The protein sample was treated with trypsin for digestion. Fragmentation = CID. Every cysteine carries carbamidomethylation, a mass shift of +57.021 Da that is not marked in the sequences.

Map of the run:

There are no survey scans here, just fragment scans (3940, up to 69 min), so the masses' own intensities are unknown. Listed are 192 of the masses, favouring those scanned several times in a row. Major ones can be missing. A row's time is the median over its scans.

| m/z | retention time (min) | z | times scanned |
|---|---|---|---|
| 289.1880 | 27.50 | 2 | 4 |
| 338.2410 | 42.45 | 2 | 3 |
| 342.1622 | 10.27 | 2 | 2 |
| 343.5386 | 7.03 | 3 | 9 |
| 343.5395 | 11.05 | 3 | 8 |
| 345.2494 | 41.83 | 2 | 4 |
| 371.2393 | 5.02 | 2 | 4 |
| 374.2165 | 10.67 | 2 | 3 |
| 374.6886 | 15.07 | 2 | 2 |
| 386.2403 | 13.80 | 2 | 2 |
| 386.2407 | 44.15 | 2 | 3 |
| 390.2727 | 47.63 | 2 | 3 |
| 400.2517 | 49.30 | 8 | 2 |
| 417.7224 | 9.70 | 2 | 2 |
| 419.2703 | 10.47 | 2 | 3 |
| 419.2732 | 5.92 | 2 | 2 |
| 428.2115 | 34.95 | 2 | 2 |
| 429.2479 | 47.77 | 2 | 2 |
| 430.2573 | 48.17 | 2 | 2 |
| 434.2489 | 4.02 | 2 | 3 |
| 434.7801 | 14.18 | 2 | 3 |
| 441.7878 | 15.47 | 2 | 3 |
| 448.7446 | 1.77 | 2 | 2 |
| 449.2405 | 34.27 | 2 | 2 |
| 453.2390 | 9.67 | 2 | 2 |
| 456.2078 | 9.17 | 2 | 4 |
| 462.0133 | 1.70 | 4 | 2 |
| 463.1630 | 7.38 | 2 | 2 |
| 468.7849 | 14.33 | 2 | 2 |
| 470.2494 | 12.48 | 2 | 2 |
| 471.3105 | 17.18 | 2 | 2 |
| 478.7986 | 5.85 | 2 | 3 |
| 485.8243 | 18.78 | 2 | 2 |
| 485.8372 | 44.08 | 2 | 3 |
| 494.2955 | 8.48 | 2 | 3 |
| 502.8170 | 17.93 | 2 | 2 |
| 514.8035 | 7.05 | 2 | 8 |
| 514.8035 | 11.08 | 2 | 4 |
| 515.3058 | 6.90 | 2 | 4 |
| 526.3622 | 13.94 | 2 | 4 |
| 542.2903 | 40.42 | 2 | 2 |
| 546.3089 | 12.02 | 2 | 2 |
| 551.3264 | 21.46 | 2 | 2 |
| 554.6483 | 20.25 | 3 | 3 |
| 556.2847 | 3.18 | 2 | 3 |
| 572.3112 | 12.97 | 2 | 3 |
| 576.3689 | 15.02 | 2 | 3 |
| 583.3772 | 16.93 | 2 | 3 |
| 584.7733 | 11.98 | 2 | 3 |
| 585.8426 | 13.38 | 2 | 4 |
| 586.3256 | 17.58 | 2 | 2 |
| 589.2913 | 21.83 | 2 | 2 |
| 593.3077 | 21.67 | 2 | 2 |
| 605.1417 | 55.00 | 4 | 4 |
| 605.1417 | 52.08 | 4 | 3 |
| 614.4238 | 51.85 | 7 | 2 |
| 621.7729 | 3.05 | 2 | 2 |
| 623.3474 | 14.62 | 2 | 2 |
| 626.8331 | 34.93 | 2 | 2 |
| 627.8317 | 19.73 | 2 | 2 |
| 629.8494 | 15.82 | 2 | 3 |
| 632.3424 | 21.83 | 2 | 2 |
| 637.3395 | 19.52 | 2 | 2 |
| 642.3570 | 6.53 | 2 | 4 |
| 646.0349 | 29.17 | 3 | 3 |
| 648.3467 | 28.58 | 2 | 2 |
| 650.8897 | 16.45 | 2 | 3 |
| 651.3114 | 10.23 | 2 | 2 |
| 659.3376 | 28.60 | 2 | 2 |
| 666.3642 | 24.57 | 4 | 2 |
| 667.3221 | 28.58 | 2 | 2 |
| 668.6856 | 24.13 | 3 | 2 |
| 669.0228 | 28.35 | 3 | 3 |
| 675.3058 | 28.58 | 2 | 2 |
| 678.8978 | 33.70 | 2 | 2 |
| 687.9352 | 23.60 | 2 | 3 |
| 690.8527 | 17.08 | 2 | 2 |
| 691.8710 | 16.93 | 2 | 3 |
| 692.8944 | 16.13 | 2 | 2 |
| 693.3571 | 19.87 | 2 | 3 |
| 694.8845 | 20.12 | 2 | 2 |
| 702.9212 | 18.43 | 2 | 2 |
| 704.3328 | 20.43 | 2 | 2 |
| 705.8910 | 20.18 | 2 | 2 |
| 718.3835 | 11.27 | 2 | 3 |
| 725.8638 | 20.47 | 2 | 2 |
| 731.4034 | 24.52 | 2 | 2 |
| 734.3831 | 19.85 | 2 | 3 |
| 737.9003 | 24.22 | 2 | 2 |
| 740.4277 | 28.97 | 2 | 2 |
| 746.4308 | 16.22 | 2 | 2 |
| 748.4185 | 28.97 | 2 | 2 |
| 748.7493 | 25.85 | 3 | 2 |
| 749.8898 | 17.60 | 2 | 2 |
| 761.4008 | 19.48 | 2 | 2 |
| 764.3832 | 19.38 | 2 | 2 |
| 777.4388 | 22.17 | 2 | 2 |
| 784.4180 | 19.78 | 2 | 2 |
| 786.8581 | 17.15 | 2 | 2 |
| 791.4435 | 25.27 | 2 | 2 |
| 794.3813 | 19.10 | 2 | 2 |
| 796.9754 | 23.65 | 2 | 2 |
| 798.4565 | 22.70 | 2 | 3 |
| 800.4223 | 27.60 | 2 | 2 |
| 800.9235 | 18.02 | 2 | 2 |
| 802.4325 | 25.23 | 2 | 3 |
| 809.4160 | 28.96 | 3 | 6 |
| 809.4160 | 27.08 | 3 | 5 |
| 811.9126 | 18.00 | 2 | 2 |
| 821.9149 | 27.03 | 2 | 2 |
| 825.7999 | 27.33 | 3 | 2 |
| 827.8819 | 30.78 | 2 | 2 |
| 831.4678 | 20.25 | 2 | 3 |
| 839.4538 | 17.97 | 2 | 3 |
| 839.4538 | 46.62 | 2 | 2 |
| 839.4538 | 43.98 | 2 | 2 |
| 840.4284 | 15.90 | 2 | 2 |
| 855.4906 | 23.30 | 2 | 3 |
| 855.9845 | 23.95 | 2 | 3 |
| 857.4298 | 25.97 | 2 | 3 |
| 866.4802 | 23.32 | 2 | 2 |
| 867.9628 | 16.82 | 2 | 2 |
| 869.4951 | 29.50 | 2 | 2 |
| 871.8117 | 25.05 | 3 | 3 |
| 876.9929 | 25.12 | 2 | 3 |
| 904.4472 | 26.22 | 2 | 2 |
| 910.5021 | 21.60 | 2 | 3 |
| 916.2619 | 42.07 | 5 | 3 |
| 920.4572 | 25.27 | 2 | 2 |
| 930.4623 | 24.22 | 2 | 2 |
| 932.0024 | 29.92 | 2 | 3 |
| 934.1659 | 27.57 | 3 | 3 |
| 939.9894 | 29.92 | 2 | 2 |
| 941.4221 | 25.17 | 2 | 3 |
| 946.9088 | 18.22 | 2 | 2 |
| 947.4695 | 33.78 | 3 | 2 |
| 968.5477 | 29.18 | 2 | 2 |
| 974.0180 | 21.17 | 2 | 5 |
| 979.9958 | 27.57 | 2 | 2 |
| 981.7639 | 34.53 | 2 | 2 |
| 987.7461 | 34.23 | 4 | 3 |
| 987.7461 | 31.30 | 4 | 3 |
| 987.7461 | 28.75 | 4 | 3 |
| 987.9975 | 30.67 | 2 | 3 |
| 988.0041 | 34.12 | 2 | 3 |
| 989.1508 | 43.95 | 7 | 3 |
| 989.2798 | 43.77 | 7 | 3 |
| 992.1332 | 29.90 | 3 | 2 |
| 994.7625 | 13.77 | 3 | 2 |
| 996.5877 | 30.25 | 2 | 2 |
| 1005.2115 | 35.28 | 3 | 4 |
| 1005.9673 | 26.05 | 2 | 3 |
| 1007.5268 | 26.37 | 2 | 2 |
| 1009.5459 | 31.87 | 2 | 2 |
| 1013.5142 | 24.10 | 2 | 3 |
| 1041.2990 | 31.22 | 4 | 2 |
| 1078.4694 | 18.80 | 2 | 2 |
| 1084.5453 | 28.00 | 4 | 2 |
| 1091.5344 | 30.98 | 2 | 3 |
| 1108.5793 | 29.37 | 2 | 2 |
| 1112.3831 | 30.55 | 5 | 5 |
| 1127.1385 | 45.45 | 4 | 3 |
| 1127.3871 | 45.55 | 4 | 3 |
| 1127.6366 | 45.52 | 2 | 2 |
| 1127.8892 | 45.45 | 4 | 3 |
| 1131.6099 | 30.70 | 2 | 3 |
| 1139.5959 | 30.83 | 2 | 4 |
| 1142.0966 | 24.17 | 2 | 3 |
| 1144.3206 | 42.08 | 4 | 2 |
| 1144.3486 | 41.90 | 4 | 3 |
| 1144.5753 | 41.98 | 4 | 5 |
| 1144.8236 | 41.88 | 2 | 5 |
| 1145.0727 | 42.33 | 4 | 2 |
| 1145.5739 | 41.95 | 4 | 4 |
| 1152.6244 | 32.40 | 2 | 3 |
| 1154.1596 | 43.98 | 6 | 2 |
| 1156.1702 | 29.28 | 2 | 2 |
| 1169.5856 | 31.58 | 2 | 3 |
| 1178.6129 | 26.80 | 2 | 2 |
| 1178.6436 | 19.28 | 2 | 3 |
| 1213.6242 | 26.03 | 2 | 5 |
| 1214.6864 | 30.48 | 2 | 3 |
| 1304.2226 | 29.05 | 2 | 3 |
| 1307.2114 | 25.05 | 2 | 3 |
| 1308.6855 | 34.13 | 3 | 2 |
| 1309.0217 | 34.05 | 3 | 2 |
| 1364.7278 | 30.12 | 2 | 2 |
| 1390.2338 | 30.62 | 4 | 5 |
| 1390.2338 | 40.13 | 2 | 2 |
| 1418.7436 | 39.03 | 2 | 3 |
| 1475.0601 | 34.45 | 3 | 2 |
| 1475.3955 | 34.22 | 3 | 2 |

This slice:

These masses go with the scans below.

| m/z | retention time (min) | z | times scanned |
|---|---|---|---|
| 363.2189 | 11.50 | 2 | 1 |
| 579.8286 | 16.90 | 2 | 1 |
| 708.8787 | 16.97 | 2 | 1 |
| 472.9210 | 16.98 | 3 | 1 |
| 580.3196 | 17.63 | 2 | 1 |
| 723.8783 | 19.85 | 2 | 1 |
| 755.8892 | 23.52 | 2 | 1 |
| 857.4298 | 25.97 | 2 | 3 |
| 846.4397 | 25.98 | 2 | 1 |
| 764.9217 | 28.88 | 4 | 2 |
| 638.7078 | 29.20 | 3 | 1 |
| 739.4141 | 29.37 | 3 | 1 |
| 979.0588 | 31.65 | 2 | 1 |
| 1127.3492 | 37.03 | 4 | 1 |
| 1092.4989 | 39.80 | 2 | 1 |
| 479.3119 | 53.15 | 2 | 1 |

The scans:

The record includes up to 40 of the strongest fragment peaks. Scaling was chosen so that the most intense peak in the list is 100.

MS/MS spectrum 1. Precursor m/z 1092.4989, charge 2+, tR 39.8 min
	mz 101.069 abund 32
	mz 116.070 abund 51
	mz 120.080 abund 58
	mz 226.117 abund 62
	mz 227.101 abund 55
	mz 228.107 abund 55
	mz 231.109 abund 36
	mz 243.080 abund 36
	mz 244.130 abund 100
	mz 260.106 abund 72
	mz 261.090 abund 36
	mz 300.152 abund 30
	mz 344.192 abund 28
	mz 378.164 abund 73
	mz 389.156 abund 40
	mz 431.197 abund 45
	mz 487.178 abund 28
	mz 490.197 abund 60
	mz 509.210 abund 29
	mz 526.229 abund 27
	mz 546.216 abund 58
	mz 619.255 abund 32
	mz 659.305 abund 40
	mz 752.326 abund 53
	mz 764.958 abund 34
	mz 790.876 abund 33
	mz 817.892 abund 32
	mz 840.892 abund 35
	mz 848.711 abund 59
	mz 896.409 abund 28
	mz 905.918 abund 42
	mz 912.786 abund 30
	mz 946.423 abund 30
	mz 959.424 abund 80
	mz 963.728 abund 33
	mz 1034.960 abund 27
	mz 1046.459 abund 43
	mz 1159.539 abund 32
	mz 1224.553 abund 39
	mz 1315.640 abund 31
Marked peaks: none made
Candidate peptides: unidentified

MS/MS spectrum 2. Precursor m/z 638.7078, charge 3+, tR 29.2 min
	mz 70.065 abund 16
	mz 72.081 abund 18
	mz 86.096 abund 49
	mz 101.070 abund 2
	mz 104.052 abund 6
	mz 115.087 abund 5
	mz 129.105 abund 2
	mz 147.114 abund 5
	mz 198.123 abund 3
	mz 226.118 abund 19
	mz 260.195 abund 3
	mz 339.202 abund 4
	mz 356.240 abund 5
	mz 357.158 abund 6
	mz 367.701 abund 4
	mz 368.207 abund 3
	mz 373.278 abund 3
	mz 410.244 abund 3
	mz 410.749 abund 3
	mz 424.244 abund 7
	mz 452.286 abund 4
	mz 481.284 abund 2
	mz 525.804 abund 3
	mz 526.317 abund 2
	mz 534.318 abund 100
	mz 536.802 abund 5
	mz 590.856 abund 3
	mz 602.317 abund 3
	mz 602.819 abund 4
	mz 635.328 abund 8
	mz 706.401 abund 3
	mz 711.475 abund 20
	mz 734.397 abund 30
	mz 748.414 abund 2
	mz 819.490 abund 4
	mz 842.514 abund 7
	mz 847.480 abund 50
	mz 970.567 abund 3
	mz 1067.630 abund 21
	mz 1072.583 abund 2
Marked peaks: 147.114 [y(1) +K] | 260.195 [y(2) +I] | 373.278 [y(3) +L] | 711.475 [y(6) +PLQ] | 356.240 [y(6)^2+] | 842.514 [y(7) +M] | 970.567 [y(8) +Q] | 1067.630 [y(9) +P] | 534.318 [y(9)^2+] | 590.856 [y(10)^2+ +L] | 635.328 [b(5)] | 734.397 [b(6) +V] | 367.701 [b(6)^2+] | 847.480 [b(7) +L] | 424.244 [b(7)^2+] | 1072.583 [b(9) +PQ] | 536.802 [b(9)^2+] | 602.317 [b(10)^2+ +M] | 525.804 [y(9)-NH3^2+] | 706.401 [a(6)] | 819.490 [a(7)] | 198.123 [int. PQ-CO] | 226.118 [int. PQ] | 339.202 [int. LPQ] | 357.158 [int. PQM] | 452.286 [int. PLQL] | 70.065 [P immonium] | 72.081 [V immonium] | 86.096 [L/I immonium] | 101.070 [Q immonium] | 104.052 [M immonium] | 602.819 [b(10)^2+ isotope]
Candidate peptides:
1. YRFPAVLPQMPLQLIK | near certain

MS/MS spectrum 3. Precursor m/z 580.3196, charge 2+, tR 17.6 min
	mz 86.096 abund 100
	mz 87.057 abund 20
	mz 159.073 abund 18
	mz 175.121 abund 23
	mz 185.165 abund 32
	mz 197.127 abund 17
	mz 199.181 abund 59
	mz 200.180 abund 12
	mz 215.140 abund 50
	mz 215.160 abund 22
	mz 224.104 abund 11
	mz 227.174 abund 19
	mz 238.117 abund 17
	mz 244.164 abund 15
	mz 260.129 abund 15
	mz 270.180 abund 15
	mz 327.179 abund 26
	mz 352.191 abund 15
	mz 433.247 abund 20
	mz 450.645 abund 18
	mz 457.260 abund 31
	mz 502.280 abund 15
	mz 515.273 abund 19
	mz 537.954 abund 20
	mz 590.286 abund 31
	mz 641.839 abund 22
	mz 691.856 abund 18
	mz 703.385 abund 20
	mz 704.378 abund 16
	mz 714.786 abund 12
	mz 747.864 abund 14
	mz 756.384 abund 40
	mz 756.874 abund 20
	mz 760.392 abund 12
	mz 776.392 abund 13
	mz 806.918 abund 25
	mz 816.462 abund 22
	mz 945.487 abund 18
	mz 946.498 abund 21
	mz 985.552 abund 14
Marked peaks: 175.121 [y(1) +R] | 590.286 [y(5)] | 703.385 [y(6) +L] | 352.191 [y(6)^2+] | 816.462 [y(7) +L] | 945.487 [y(8) +E] | 215.140 [b(2) +LT] | 457.260 [b(4) +EL] | 515.273 [y(9)-NH3^2+] | 197.127 [b(2)-H2O] | 86.096 [L/I immonium] | 87.057 [N immonium] | 946.498 [y(8) isotope]
Candidate peptides:
1. LTELLN[Deamidated]SNVR | toss-up
2. LTELLNSN[Deamidated]VR | long shot
Localization is not certain.

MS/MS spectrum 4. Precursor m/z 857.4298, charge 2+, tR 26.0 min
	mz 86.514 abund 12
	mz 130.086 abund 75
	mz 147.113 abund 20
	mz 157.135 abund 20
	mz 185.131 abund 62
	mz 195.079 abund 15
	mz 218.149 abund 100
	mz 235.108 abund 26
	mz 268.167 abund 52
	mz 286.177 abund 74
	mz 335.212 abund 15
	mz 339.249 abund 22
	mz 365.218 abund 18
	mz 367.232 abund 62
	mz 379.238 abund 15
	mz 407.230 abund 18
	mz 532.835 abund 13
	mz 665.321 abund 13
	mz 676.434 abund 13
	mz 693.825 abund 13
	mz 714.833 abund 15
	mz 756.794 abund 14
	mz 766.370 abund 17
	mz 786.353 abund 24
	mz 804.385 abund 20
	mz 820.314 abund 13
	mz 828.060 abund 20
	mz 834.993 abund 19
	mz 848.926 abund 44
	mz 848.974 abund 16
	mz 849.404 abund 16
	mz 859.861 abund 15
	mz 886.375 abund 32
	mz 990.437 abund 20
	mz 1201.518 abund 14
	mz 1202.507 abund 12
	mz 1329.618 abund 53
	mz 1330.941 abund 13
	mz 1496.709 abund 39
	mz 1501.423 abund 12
Marked peaks: 147.113 [y(1) +K] | 218.149 [y(2) +A] | 990.437 [y(8)] | 1329.618 [y(11) +PEL] | 665.321 [y(11)^2+] | 185.131 [b(2) +AL] | 286.177 [b(3) +T] | 1496.709 [b(13)] | 130.086 [y(1)-NH3] | 268.167 [b(3)-H2O] | 367.232 [b(4)-H2O] | 157.135 [a(2)] | 848.926 [prec-NH3^2+]
Candidate peptides:
1. ALTVPELTQQMFDAK with a sodium ion in place of a proton (+21.982 Da) (unlocalised) | toss-up

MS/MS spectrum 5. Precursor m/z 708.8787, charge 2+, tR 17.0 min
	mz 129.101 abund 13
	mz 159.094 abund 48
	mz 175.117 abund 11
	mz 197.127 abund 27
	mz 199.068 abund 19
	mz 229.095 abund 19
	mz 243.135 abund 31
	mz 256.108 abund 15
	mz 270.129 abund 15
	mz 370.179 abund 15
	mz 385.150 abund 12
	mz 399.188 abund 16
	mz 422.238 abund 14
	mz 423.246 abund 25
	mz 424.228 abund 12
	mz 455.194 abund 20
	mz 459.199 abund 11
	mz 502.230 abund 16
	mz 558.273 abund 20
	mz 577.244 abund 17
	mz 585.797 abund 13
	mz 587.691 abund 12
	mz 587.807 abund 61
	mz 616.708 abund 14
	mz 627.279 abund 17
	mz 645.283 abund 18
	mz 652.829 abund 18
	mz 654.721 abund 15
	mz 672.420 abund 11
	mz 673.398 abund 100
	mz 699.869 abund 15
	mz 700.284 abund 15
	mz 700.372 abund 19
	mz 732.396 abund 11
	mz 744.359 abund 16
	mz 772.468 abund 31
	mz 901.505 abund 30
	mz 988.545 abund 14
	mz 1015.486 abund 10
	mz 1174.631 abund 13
Marked peaks: 673.398 [y(6)] | 772.468 [y(7) +V] | 901.505 [y(8) +E] | 988.545 [y(9) +S] | 1174.631 [y(10) +W] | 587.807 [y(10)^2+] | 243.135 [b(2) +LE] | 645.283 [b(5) +WSE] | 744.359 [b(6) +V] | 1015.486 [b(9) +PSS] | 129.101 [y(1)-H2O] | 627.279 [b(5)-H2O] | 699.869 [prec-H2O^2+] | 700.372 [prec-NH3^2+] | 197.127 [int. VP] | 502.230 [int. WSEV] | 159.094 [W immonium]
Candidate peptides:
1. LEWSEVPSSVRK | near certain

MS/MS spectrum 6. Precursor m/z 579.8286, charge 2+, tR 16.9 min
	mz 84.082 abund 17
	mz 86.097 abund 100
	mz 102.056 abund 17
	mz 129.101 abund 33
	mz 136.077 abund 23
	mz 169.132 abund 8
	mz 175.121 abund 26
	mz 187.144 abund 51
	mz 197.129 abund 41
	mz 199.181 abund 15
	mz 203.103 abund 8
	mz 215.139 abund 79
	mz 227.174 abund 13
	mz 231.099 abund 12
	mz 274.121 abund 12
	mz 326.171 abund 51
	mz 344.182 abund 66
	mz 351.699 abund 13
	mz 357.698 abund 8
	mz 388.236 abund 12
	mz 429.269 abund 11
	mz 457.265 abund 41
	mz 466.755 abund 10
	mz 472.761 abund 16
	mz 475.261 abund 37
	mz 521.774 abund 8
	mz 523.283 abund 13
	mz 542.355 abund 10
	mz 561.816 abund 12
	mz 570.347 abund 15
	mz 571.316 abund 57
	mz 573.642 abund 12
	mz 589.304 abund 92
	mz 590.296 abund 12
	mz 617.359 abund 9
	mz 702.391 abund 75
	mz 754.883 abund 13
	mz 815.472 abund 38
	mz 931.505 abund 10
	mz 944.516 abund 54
Marked peaks: 175.121 [y(1) +R] | 475.261 [y(4) +SNV] | 589.304 [y(5) +N] | 702.391 [y(6) +L] | 351.699 [y(6)^2+] | 815.472 [y(7) +L] | 944.516 [y(8) +E] | 472.761 [y(8)^2+] | 523.283 [y(9)^2+ +T] | 215.139 [b(2) +LT] | 344.182 [b(3) +E] | 457.265 [b(4) +L] | 570.347 [b(5) +L] | 197.129 [b(2)-H2O] | 326.171 [b(3)-H2O] | 187.144 [a(2)] | 429.269 [a(4)] | 542.355 [a(5)] | 571.316 [prec-NH3^2+] | 199.181 [int. LL-CO] | 203.103 [int. TE-CO] | 227.174 [int. LL] | 231.099 [int. TE] | 86.097 [L/I immonium] | 102.056 [E immonium]
Candidate peptides:
1. LTELLNSNVR | near certain

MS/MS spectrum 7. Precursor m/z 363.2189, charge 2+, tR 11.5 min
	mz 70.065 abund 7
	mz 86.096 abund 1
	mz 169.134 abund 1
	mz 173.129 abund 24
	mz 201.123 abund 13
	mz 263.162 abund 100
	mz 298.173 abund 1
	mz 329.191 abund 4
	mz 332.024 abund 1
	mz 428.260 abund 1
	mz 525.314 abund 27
Marked peaks: 329.191 [y(3) +GPR] | 428.260 [y(4) +V] | 525.314 [y(5) +P] | 263.162 [y(5)^2+] | 201.123 [b(2) +SL] | 298.173 [b(3) +P] | 173.129 [a(2)] | 70.065 [P immonium] | 86.096 [L/I immonium]
Candidate peptides:
1. SLPVGPR | very likely

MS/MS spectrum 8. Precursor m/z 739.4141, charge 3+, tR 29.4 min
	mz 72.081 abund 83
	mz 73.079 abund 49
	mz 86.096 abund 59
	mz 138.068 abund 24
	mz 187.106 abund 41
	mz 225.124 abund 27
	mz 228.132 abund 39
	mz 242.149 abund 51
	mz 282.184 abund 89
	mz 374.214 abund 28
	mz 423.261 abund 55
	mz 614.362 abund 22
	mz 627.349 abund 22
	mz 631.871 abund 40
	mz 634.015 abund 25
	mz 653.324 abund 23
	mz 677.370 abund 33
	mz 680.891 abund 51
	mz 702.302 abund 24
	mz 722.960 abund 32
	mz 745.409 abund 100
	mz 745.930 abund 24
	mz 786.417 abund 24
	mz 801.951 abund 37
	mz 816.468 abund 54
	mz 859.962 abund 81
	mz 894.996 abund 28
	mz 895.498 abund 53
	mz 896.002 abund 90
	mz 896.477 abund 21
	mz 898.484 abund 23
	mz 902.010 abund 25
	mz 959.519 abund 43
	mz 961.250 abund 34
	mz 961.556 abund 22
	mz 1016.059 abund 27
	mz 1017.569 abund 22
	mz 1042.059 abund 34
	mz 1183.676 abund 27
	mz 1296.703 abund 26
Marked peaks: 423.261 [y(3) +IYK] | 680.891 [y(12)^2+] | 745.409 [y(13)^2+ +E] | 801.951 [y(14)^2+ +I] | 894.996 [y(16)^2+ +AD] | 677.370 [y(18)^3+ +LQ] | 187.106 [b(2) +VS] | 282.184 [b(3)-H2O] | 72.081 [V immonium] | 86.096 [L/I immonium] | 895.498 [y(16)^2+ isotope] | 896.002 [y(16)^2+ 2nd isotope]
Candidate peptides:
1. VSLQADIEVTSILHISSIYK | very likely

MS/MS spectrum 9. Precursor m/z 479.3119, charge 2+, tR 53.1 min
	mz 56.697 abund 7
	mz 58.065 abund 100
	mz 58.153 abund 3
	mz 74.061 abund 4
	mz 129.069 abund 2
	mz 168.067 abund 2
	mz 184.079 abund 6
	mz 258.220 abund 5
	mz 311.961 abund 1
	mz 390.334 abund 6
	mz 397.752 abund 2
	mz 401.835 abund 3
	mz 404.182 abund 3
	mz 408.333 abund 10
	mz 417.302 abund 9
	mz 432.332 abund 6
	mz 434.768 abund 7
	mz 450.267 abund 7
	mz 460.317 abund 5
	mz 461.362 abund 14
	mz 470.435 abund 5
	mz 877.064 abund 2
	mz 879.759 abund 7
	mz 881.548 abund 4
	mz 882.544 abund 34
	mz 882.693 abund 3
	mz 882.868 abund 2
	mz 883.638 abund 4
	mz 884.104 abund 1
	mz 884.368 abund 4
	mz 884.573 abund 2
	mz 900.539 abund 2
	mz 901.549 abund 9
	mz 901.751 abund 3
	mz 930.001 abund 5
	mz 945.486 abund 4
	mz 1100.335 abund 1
Marked peaks: none made
Candidate peptides: no peptide assigned

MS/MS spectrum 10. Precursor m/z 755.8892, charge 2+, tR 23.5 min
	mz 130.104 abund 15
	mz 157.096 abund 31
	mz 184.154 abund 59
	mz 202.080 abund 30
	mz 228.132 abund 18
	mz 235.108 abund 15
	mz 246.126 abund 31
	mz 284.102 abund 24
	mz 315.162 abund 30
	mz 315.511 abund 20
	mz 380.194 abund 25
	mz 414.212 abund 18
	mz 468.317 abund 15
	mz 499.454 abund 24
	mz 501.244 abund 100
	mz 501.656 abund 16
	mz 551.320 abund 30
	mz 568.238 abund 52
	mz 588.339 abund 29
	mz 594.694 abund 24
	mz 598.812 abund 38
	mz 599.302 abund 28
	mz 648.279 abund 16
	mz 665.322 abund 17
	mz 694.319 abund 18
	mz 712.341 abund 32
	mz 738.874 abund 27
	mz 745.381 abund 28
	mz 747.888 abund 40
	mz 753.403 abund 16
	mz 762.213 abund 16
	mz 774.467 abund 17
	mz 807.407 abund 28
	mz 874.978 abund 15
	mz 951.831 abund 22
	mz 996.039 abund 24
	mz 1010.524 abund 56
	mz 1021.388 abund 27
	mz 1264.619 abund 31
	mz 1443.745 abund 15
Marked peaks: 551.320 [y(5)] | 1010.524 [y(10)] | 598.812 [y(11)^2+ +W] | 202.080 [b(2) +SN] | 315.162 [b(3) +L] | 501.244 [b(4) +W] | 414.212 [int. NLW]
Candidate peptides:
1. SNLWPGAYAYAIGK | very likely

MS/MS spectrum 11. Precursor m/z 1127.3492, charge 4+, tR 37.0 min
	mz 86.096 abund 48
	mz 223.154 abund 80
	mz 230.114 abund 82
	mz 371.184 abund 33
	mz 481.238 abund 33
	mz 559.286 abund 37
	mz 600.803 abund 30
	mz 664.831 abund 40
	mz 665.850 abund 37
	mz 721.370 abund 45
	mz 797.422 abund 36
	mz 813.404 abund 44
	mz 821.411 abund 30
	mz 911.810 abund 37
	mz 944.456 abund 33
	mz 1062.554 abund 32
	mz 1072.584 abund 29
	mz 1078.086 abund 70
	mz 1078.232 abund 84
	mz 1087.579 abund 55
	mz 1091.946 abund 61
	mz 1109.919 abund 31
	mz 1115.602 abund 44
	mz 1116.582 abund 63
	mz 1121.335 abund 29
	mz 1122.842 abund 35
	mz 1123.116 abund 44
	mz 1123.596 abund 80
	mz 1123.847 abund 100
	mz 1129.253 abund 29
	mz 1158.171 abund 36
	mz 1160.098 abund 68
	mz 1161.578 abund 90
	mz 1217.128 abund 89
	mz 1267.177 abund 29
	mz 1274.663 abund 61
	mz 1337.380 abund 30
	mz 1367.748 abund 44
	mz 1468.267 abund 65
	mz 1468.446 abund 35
Marked peaks: none made
Candidate peptides: none found

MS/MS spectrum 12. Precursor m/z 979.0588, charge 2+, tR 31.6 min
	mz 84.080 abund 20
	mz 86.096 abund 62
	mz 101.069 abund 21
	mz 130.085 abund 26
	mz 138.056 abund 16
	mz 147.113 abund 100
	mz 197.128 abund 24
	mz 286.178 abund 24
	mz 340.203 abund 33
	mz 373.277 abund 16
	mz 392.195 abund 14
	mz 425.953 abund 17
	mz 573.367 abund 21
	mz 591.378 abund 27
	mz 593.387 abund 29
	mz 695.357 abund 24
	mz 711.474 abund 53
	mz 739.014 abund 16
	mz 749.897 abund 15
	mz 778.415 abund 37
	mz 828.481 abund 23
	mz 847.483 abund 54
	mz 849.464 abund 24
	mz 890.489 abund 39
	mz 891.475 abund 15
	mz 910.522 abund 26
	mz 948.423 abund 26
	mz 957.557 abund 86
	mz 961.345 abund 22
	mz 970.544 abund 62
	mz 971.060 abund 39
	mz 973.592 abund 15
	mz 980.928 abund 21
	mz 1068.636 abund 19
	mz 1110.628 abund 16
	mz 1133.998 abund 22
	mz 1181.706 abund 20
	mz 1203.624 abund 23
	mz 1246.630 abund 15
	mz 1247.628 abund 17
Marked peaks: none made
Candidate peptides: no reliable match

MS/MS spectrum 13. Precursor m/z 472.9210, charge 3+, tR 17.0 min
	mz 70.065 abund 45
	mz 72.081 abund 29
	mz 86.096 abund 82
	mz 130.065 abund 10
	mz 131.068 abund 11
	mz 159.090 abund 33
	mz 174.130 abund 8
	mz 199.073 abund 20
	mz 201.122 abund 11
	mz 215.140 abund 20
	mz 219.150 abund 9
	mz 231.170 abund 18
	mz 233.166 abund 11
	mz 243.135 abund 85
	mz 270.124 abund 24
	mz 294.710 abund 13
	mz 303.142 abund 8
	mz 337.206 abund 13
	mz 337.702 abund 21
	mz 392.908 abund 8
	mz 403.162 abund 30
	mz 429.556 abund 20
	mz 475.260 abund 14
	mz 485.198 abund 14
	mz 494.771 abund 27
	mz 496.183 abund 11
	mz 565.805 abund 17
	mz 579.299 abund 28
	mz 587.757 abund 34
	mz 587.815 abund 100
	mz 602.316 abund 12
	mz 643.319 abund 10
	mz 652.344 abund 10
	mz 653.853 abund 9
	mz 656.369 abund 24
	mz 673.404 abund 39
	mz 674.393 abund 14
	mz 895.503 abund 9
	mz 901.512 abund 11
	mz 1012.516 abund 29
Same neutral mass as scan 5, at another charge and at about the same time. The peaks in common include that scan's b(2), y(6), y(8) and y(10)^2+.
Marked peaks: 673.404 [y(6)] | 337.206 [y(6)^2+] | 901.512 [y(8) +EV] | 494.771 [y(9)^2+ +S] | 587.815 [y(10)^2+ +W] | 652.344 [y(11)^2+ +E] | 243.135 [b(2) +LE] | 656.369 [y(6)-NH3] | 579.299 [y(10)-NH3^2+] | 215.140 [a(2)] | 403.162 [int. EWS] | 70.065 [P immonium] | 72.081 [V immonium] | 86.096 [L/I immonium] | 159.090 [W immonium]
Candidate peptides:
1. LEWSEVPSSVRK | very likely

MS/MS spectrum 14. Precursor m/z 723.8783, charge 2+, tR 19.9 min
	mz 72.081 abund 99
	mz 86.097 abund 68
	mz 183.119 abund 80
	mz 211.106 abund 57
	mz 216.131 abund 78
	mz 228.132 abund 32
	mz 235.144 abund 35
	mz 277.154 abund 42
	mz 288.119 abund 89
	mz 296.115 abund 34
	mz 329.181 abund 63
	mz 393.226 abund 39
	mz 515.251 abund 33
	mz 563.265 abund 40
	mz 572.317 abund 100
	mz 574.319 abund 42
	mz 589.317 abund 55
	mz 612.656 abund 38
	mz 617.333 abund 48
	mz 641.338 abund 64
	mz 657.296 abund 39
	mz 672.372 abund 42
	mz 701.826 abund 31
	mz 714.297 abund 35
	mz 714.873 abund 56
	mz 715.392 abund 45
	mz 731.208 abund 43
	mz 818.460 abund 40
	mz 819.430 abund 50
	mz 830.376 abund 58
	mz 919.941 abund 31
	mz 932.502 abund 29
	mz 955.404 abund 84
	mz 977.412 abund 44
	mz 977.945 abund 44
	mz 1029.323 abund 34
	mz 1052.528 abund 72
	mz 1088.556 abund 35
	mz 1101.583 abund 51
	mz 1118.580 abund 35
Marked peaks: 672.372 [y(6)] | 819.430 [y(7) +F] | 932.502 [y(8) +I] | 1118.580 [y(10) +GE] | 228.132 [b(3) +VGA] | 329.181 [b(4) +T] | 515.251 [b(6) +GE] | 1088.556 [b(11)] | 714.873 [prec-H2O^2+] | 288.119 [int. TGE] | 72.081 [V immonium] | 86.097 [L/I immonium]
Candidate peptides:
1. VGATGEIFVVN[Deamidated]SPR | long shot

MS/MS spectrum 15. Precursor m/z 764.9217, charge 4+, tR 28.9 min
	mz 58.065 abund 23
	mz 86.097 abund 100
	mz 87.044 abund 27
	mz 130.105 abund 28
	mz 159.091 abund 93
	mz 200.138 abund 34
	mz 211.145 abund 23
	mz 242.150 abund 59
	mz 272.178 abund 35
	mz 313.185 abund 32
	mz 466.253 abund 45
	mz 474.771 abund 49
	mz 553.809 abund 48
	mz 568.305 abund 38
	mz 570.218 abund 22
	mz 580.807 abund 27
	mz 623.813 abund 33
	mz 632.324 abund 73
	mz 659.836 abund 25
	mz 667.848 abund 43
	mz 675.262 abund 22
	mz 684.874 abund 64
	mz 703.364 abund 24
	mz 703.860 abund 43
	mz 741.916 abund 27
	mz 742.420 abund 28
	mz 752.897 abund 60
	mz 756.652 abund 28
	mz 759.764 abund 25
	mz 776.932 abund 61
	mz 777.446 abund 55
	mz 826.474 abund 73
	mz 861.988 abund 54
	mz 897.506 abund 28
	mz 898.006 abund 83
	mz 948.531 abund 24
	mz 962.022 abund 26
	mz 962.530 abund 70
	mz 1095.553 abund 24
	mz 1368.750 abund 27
Marked peaks: 1368.750 [y(12)] | 684.874 [y(12)^2+] | 776.932 [y(14)^2+ +AL] | 826.474 [y(15)^2+ +V] | 861.988 [y(16)^2+ +A] | 897.506 [y(17)^2+ +A] | 962.022 [y(18)^2+ +E] | 948.531 [b(8)] | 474.771 [b(8)^2+] | 632.324 [b(10)^2+ +WE] | 667.848 [b(11)^2+ +A] | 703.364 [b(12)^2+ +A] | 752.897 [b(13)^2+ +V] | 466.253 [b(8)-NH3^2+] | 623.813 [b(10)-NH3^2+] | 211.145 [int. LP] | 242.150 [int. AAV] | 313.185 [int. AAVA] | 86.097 [L/I immonium] | 159.091 [W immonium]
Candidate peptides:
1. IHDKNLNIWEAAVALPLAFHSVMPNKK | very likely

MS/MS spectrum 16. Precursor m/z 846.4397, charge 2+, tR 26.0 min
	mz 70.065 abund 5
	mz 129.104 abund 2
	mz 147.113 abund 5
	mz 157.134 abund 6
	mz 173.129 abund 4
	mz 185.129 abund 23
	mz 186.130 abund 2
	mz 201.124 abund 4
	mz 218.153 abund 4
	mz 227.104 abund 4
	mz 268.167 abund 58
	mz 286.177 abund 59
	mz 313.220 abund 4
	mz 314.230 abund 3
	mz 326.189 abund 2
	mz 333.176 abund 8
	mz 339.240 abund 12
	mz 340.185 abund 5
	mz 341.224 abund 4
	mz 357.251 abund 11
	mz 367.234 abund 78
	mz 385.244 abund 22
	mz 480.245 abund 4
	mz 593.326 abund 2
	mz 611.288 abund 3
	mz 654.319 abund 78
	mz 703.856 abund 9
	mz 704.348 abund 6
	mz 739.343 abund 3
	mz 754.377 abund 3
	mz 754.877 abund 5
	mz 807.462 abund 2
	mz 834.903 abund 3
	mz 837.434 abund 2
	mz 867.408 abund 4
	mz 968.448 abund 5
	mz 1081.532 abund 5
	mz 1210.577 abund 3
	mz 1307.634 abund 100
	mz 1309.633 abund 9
Marked peaks: 147.113 [y(1) +K] | 218.153 [y(2) +A] | 333.176 [y(3) +D] | 480.245 [y(4) +F] | 611.288 [y(5) +M] | 739.343 [y(6) +Q] | 867.408 [y(7) +Q] | 968.448 [y(8) +T] | 1081.532 [y(9) +L] | 1210.577 [y(10) +E] | 1307.634 [y(11) +P] | 654.319 [y(11)^2+] | 703.856 [y(12)^2+ +V] | 754.377 [y(13)^2+ +T] | 185.129 [b(2) +AL] | 286.177 [b(3) +T] | 385.244 [b(4) +V] | 129.104 [y(1)-H2O] | 201.124 [y(2)-NH3] | 268.167 [b(3)-H2O] | 367.234 [b(4)-H2O] | 593.326 [b(6)-H2O] | 807.462 [b(8)-H2O] | 157.134 [a(2)] | 357.251 [a(4)] | 837.434 [prec-H2O^2+] | 227.104 [int. PE] | 340.185 [int. PEL] | 70.065 [P immonium] | 186.130 [b(2) isotope]
Candidate peptides:
1. ALTVPELTQQMFDAK | near certain

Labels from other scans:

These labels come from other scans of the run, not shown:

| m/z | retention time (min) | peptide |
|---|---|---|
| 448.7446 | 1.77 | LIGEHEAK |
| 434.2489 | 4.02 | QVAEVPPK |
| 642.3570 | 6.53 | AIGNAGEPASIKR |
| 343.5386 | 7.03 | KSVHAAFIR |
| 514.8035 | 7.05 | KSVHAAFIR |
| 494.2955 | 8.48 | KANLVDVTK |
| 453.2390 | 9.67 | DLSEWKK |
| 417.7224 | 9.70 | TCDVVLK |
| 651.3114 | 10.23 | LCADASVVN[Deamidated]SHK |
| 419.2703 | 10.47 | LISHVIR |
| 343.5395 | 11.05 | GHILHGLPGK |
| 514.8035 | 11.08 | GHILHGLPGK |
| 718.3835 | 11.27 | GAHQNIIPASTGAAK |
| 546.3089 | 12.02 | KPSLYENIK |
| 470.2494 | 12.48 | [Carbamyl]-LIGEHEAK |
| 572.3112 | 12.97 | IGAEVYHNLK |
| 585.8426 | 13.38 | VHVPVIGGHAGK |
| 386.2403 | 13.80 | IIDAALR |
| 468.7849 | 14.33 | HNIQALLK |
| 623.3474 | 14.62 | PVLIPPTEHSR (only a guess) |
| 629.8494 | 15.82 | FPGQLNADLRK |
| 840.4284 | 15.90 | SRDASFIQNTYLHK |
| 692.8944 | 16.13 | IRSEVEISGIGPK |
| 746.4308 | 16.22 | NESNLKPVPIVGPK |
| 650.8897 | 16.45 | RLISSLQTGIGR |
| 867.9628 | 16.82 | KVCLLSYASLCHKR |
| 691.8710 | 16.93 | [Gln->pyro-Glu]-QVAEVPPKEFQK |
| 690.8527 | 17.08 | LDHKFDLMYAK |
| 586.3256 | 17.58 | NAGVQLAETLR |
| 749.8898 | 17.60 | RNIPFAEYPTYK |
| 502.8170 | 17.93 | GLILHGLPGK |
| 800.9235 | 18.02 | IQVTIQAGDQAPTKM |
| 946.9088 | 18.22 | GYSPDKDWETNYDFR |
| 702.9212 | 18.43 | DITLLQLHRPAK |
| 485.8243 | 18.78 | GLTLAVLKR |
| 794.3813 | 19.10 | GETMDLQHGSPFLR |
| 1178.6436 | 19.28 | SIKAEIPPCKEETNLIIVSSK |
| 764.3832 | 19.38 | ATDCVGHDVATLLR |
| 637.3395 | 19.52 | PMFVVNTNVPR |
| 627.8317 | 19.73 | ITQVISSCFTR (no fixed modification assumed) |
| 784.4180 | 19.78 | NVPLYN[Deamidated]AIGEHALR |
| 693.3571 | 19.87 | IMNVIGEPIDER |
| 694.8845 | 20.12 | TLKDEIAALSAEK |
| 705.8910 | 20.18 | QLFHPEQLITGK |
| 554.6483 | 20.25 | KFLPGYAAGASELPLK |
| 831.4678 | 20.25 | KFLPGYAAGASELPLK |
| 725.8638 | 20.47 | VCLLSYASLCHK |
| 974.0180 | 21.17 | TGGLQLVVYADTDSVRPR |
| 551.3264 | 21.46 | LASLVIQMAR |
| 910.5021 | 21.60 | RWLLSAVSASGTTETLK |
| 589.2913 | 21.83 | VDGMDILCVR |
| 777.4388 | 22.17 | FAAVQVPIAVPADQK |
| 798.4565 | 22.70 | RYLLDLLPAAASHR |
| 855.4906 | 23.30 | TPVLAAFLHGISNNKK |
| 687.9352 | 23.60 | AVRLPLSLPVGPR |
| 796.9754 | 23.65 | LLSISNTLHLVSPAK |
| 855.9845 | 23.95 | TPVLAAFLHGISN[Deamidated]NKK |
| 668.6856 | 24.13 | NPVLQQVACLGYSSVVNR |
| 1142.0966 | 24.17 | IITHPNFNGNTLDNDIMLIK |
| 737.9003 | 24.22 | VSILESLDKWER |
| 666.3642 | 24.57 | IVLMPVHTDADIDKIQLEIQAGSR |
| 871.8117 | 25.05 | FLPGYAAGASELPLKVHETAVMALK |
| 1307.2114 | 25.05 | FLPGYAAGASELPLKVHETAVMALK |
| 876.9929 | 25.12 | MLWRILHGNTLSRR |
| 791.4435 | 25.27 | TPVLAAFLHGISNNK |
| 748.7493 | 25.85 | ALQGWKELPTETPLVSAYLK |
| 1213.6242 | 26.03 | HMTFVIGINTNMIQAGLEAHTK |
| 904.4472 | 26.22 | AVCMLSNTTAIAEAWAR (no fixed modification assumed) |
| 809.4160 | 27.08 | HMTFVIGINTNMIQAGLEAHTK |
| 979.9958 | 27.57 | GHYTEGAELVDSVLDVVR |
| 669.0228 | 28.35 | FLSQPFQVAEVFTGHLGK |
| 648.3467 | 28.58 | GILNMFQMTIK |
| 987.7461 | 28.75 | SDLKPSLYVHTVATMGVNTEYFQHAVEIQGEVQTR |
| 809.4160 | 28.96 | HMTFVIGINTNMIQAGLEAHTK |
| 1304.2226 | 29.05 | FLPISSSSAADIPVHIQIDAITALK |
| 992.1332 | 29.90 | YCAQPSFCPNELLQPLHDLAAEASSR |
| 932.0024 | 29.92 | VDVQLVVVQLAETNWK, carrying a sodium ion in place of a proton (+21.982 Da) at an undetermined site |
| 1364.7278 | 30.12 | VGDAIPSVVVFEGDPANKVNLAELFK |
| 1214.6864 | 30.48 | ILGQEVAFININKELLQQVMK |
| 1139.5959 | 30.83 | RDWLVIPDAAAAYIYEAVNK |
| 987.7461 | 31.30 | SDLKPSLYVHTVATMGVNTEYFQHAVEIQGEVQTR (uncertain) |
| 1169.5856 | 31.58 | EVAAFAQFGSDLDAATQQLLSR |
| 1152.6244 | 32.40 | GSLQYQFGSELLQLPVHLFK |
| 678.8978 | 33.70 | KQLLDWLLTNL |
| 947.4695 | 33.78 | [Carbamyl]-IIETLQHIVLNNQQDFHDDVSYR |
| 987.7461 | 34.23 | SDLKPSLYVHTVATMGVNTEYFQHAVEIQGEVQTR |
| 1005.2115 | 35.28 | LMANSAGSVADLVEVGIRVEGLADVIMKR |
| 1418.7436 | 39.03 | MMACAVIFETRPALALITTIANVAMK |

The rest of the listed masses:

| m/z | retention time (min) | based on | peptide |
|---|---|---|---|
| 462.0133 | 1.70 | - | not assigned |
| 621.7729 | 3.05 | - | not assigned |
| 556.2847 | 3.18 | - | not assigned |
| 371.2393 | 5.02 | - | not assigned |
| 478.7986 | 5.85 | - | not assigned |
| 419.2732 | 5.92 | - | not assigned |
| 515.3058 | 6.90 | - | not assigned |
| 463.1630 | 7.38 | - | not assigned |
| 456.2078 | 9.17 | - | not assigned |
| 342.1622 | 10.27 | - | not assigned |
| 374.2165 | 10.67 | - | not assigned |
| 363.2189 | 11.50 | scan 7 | SLPVGPR |
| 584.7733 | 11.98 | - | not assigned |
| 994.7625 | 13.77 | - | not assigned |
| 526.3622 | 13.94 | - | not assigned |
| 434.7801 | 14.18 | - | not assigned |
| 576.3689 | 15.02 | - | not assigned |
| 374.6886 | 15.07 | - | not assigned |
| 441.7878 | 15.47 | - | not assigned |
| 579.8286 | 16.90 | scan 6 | LTELLNSNVR |
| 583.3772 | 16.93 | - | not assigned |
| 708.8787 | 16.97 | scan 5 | LEWSEVPSSVRK |
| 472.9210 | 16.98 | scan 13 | LEWSEVPSSVRK |
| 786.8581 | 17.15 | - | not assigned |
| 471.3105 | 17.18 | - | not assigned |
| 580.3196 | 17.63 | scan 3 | LTELLN[Deamidated]SNVR (site uncertain) |
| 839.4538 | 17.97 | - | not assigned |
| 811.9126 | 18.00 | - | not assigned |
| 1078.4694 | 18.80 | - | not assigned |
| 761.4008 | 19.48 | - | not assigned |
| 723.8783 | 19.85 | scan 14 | VGATGEIFVVN[Deamidated]SPR (only a guess) |
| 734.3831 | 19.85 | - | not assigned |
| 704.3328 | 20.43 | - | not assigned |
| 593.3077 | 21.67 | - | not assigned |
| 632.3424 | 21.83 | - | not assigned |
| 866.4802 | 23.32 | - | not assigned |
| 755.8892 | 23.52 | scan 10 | SNLWPGAYAYAIGK |
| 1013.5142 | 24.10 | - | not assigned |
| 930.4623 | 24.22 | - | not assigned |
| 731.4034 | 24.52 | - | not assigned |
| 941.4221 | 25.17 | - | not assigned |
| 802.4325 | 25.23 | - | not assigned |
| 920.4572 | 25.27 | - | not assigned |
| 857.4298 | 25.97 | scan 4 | ALTVPELTQQMFDAK with a sodium ion in place of a proton (+21.982 Da); the site is not settled (only a guess) |
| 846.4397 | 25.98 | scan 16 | ALTVPELTQQMFDAK |
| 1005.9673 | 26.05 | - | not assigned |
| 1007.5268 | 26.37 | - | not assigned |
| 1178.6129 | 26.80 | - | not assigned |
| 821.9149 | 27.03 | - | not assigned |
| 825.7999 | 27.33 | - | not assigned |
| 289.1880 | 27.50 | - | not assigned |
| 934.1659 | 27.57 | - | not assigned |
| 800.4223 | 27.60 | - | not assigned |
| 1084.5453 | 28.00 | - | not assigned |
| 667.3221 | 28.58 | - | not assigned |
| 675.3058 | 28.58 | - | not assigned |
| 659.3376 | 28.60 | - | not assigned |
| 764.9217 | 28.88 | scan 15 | IHDKNLNIWEAAVALPLAFHSVMPNKK |
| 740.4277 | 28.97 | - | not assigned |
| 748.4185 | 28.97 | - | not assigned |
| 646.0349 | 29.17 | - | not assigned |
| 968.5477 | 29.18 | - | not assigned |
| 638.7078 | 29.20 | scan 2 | YRFPAVLPQMPLQLIK |
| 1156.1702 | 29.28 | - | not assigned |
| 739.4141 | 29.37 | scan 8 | VSLQADIEVTSILHISSIYK |
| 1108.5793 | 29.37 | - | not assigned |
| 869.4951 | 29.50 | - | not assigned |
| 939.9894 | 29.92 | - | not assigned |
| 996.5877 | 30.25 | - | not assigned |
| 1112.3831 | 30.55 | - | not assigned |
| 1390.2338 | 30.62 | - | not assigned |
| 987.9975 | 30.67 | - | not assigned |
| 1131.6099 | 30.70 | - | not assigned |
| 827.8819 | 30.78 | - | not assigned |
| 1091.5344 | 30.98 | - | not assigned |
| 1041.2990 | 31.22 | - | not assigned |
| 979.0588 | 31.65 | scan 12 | not assigned |
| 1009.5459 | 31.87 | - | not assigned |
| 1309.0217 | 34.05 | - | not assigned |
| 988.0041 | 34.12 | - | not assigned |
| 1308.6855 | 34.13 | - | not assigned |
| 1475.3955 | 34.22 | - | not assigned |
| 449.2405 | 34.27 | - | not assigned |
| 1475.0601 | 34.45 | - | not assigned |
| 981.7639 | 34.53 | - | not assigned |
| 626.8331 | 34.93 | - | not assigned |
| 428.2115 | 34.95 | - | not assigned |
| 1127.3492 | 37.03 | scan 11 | not assigned |
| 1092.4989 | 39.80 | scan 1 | not assigned |
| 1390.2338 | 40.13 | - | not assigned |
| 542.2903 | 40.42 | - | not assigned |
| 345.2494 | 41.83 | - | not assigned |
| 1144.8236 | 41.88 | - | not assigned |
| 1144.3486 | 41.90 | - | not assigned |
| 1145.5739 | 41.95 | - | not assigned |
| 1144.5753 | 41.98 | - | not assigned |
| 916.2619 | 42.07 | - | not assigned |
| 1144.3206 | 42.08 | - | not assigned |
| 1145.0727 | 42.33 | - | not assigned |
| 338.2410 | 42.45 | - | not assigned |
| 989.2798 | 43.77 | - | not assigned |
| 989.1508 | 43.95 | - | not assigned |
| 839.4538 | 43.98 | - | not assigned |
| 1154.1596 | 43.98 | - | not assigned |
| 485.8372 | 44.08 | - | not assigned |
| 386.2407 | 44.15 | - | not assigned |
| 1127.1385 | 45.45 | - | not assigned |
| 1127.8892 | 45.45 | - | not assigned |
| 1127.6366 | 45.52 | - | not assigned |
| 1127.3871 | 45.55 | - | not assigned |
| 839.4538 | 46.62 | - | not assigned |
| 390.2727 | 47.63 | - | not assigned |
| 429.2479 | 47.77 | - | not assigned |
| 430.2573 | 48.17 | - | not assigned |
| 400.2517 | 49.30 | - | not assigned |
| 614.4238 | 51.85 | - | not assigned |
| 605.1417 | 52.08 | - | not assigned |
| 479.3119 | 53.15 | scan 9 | not assigned |
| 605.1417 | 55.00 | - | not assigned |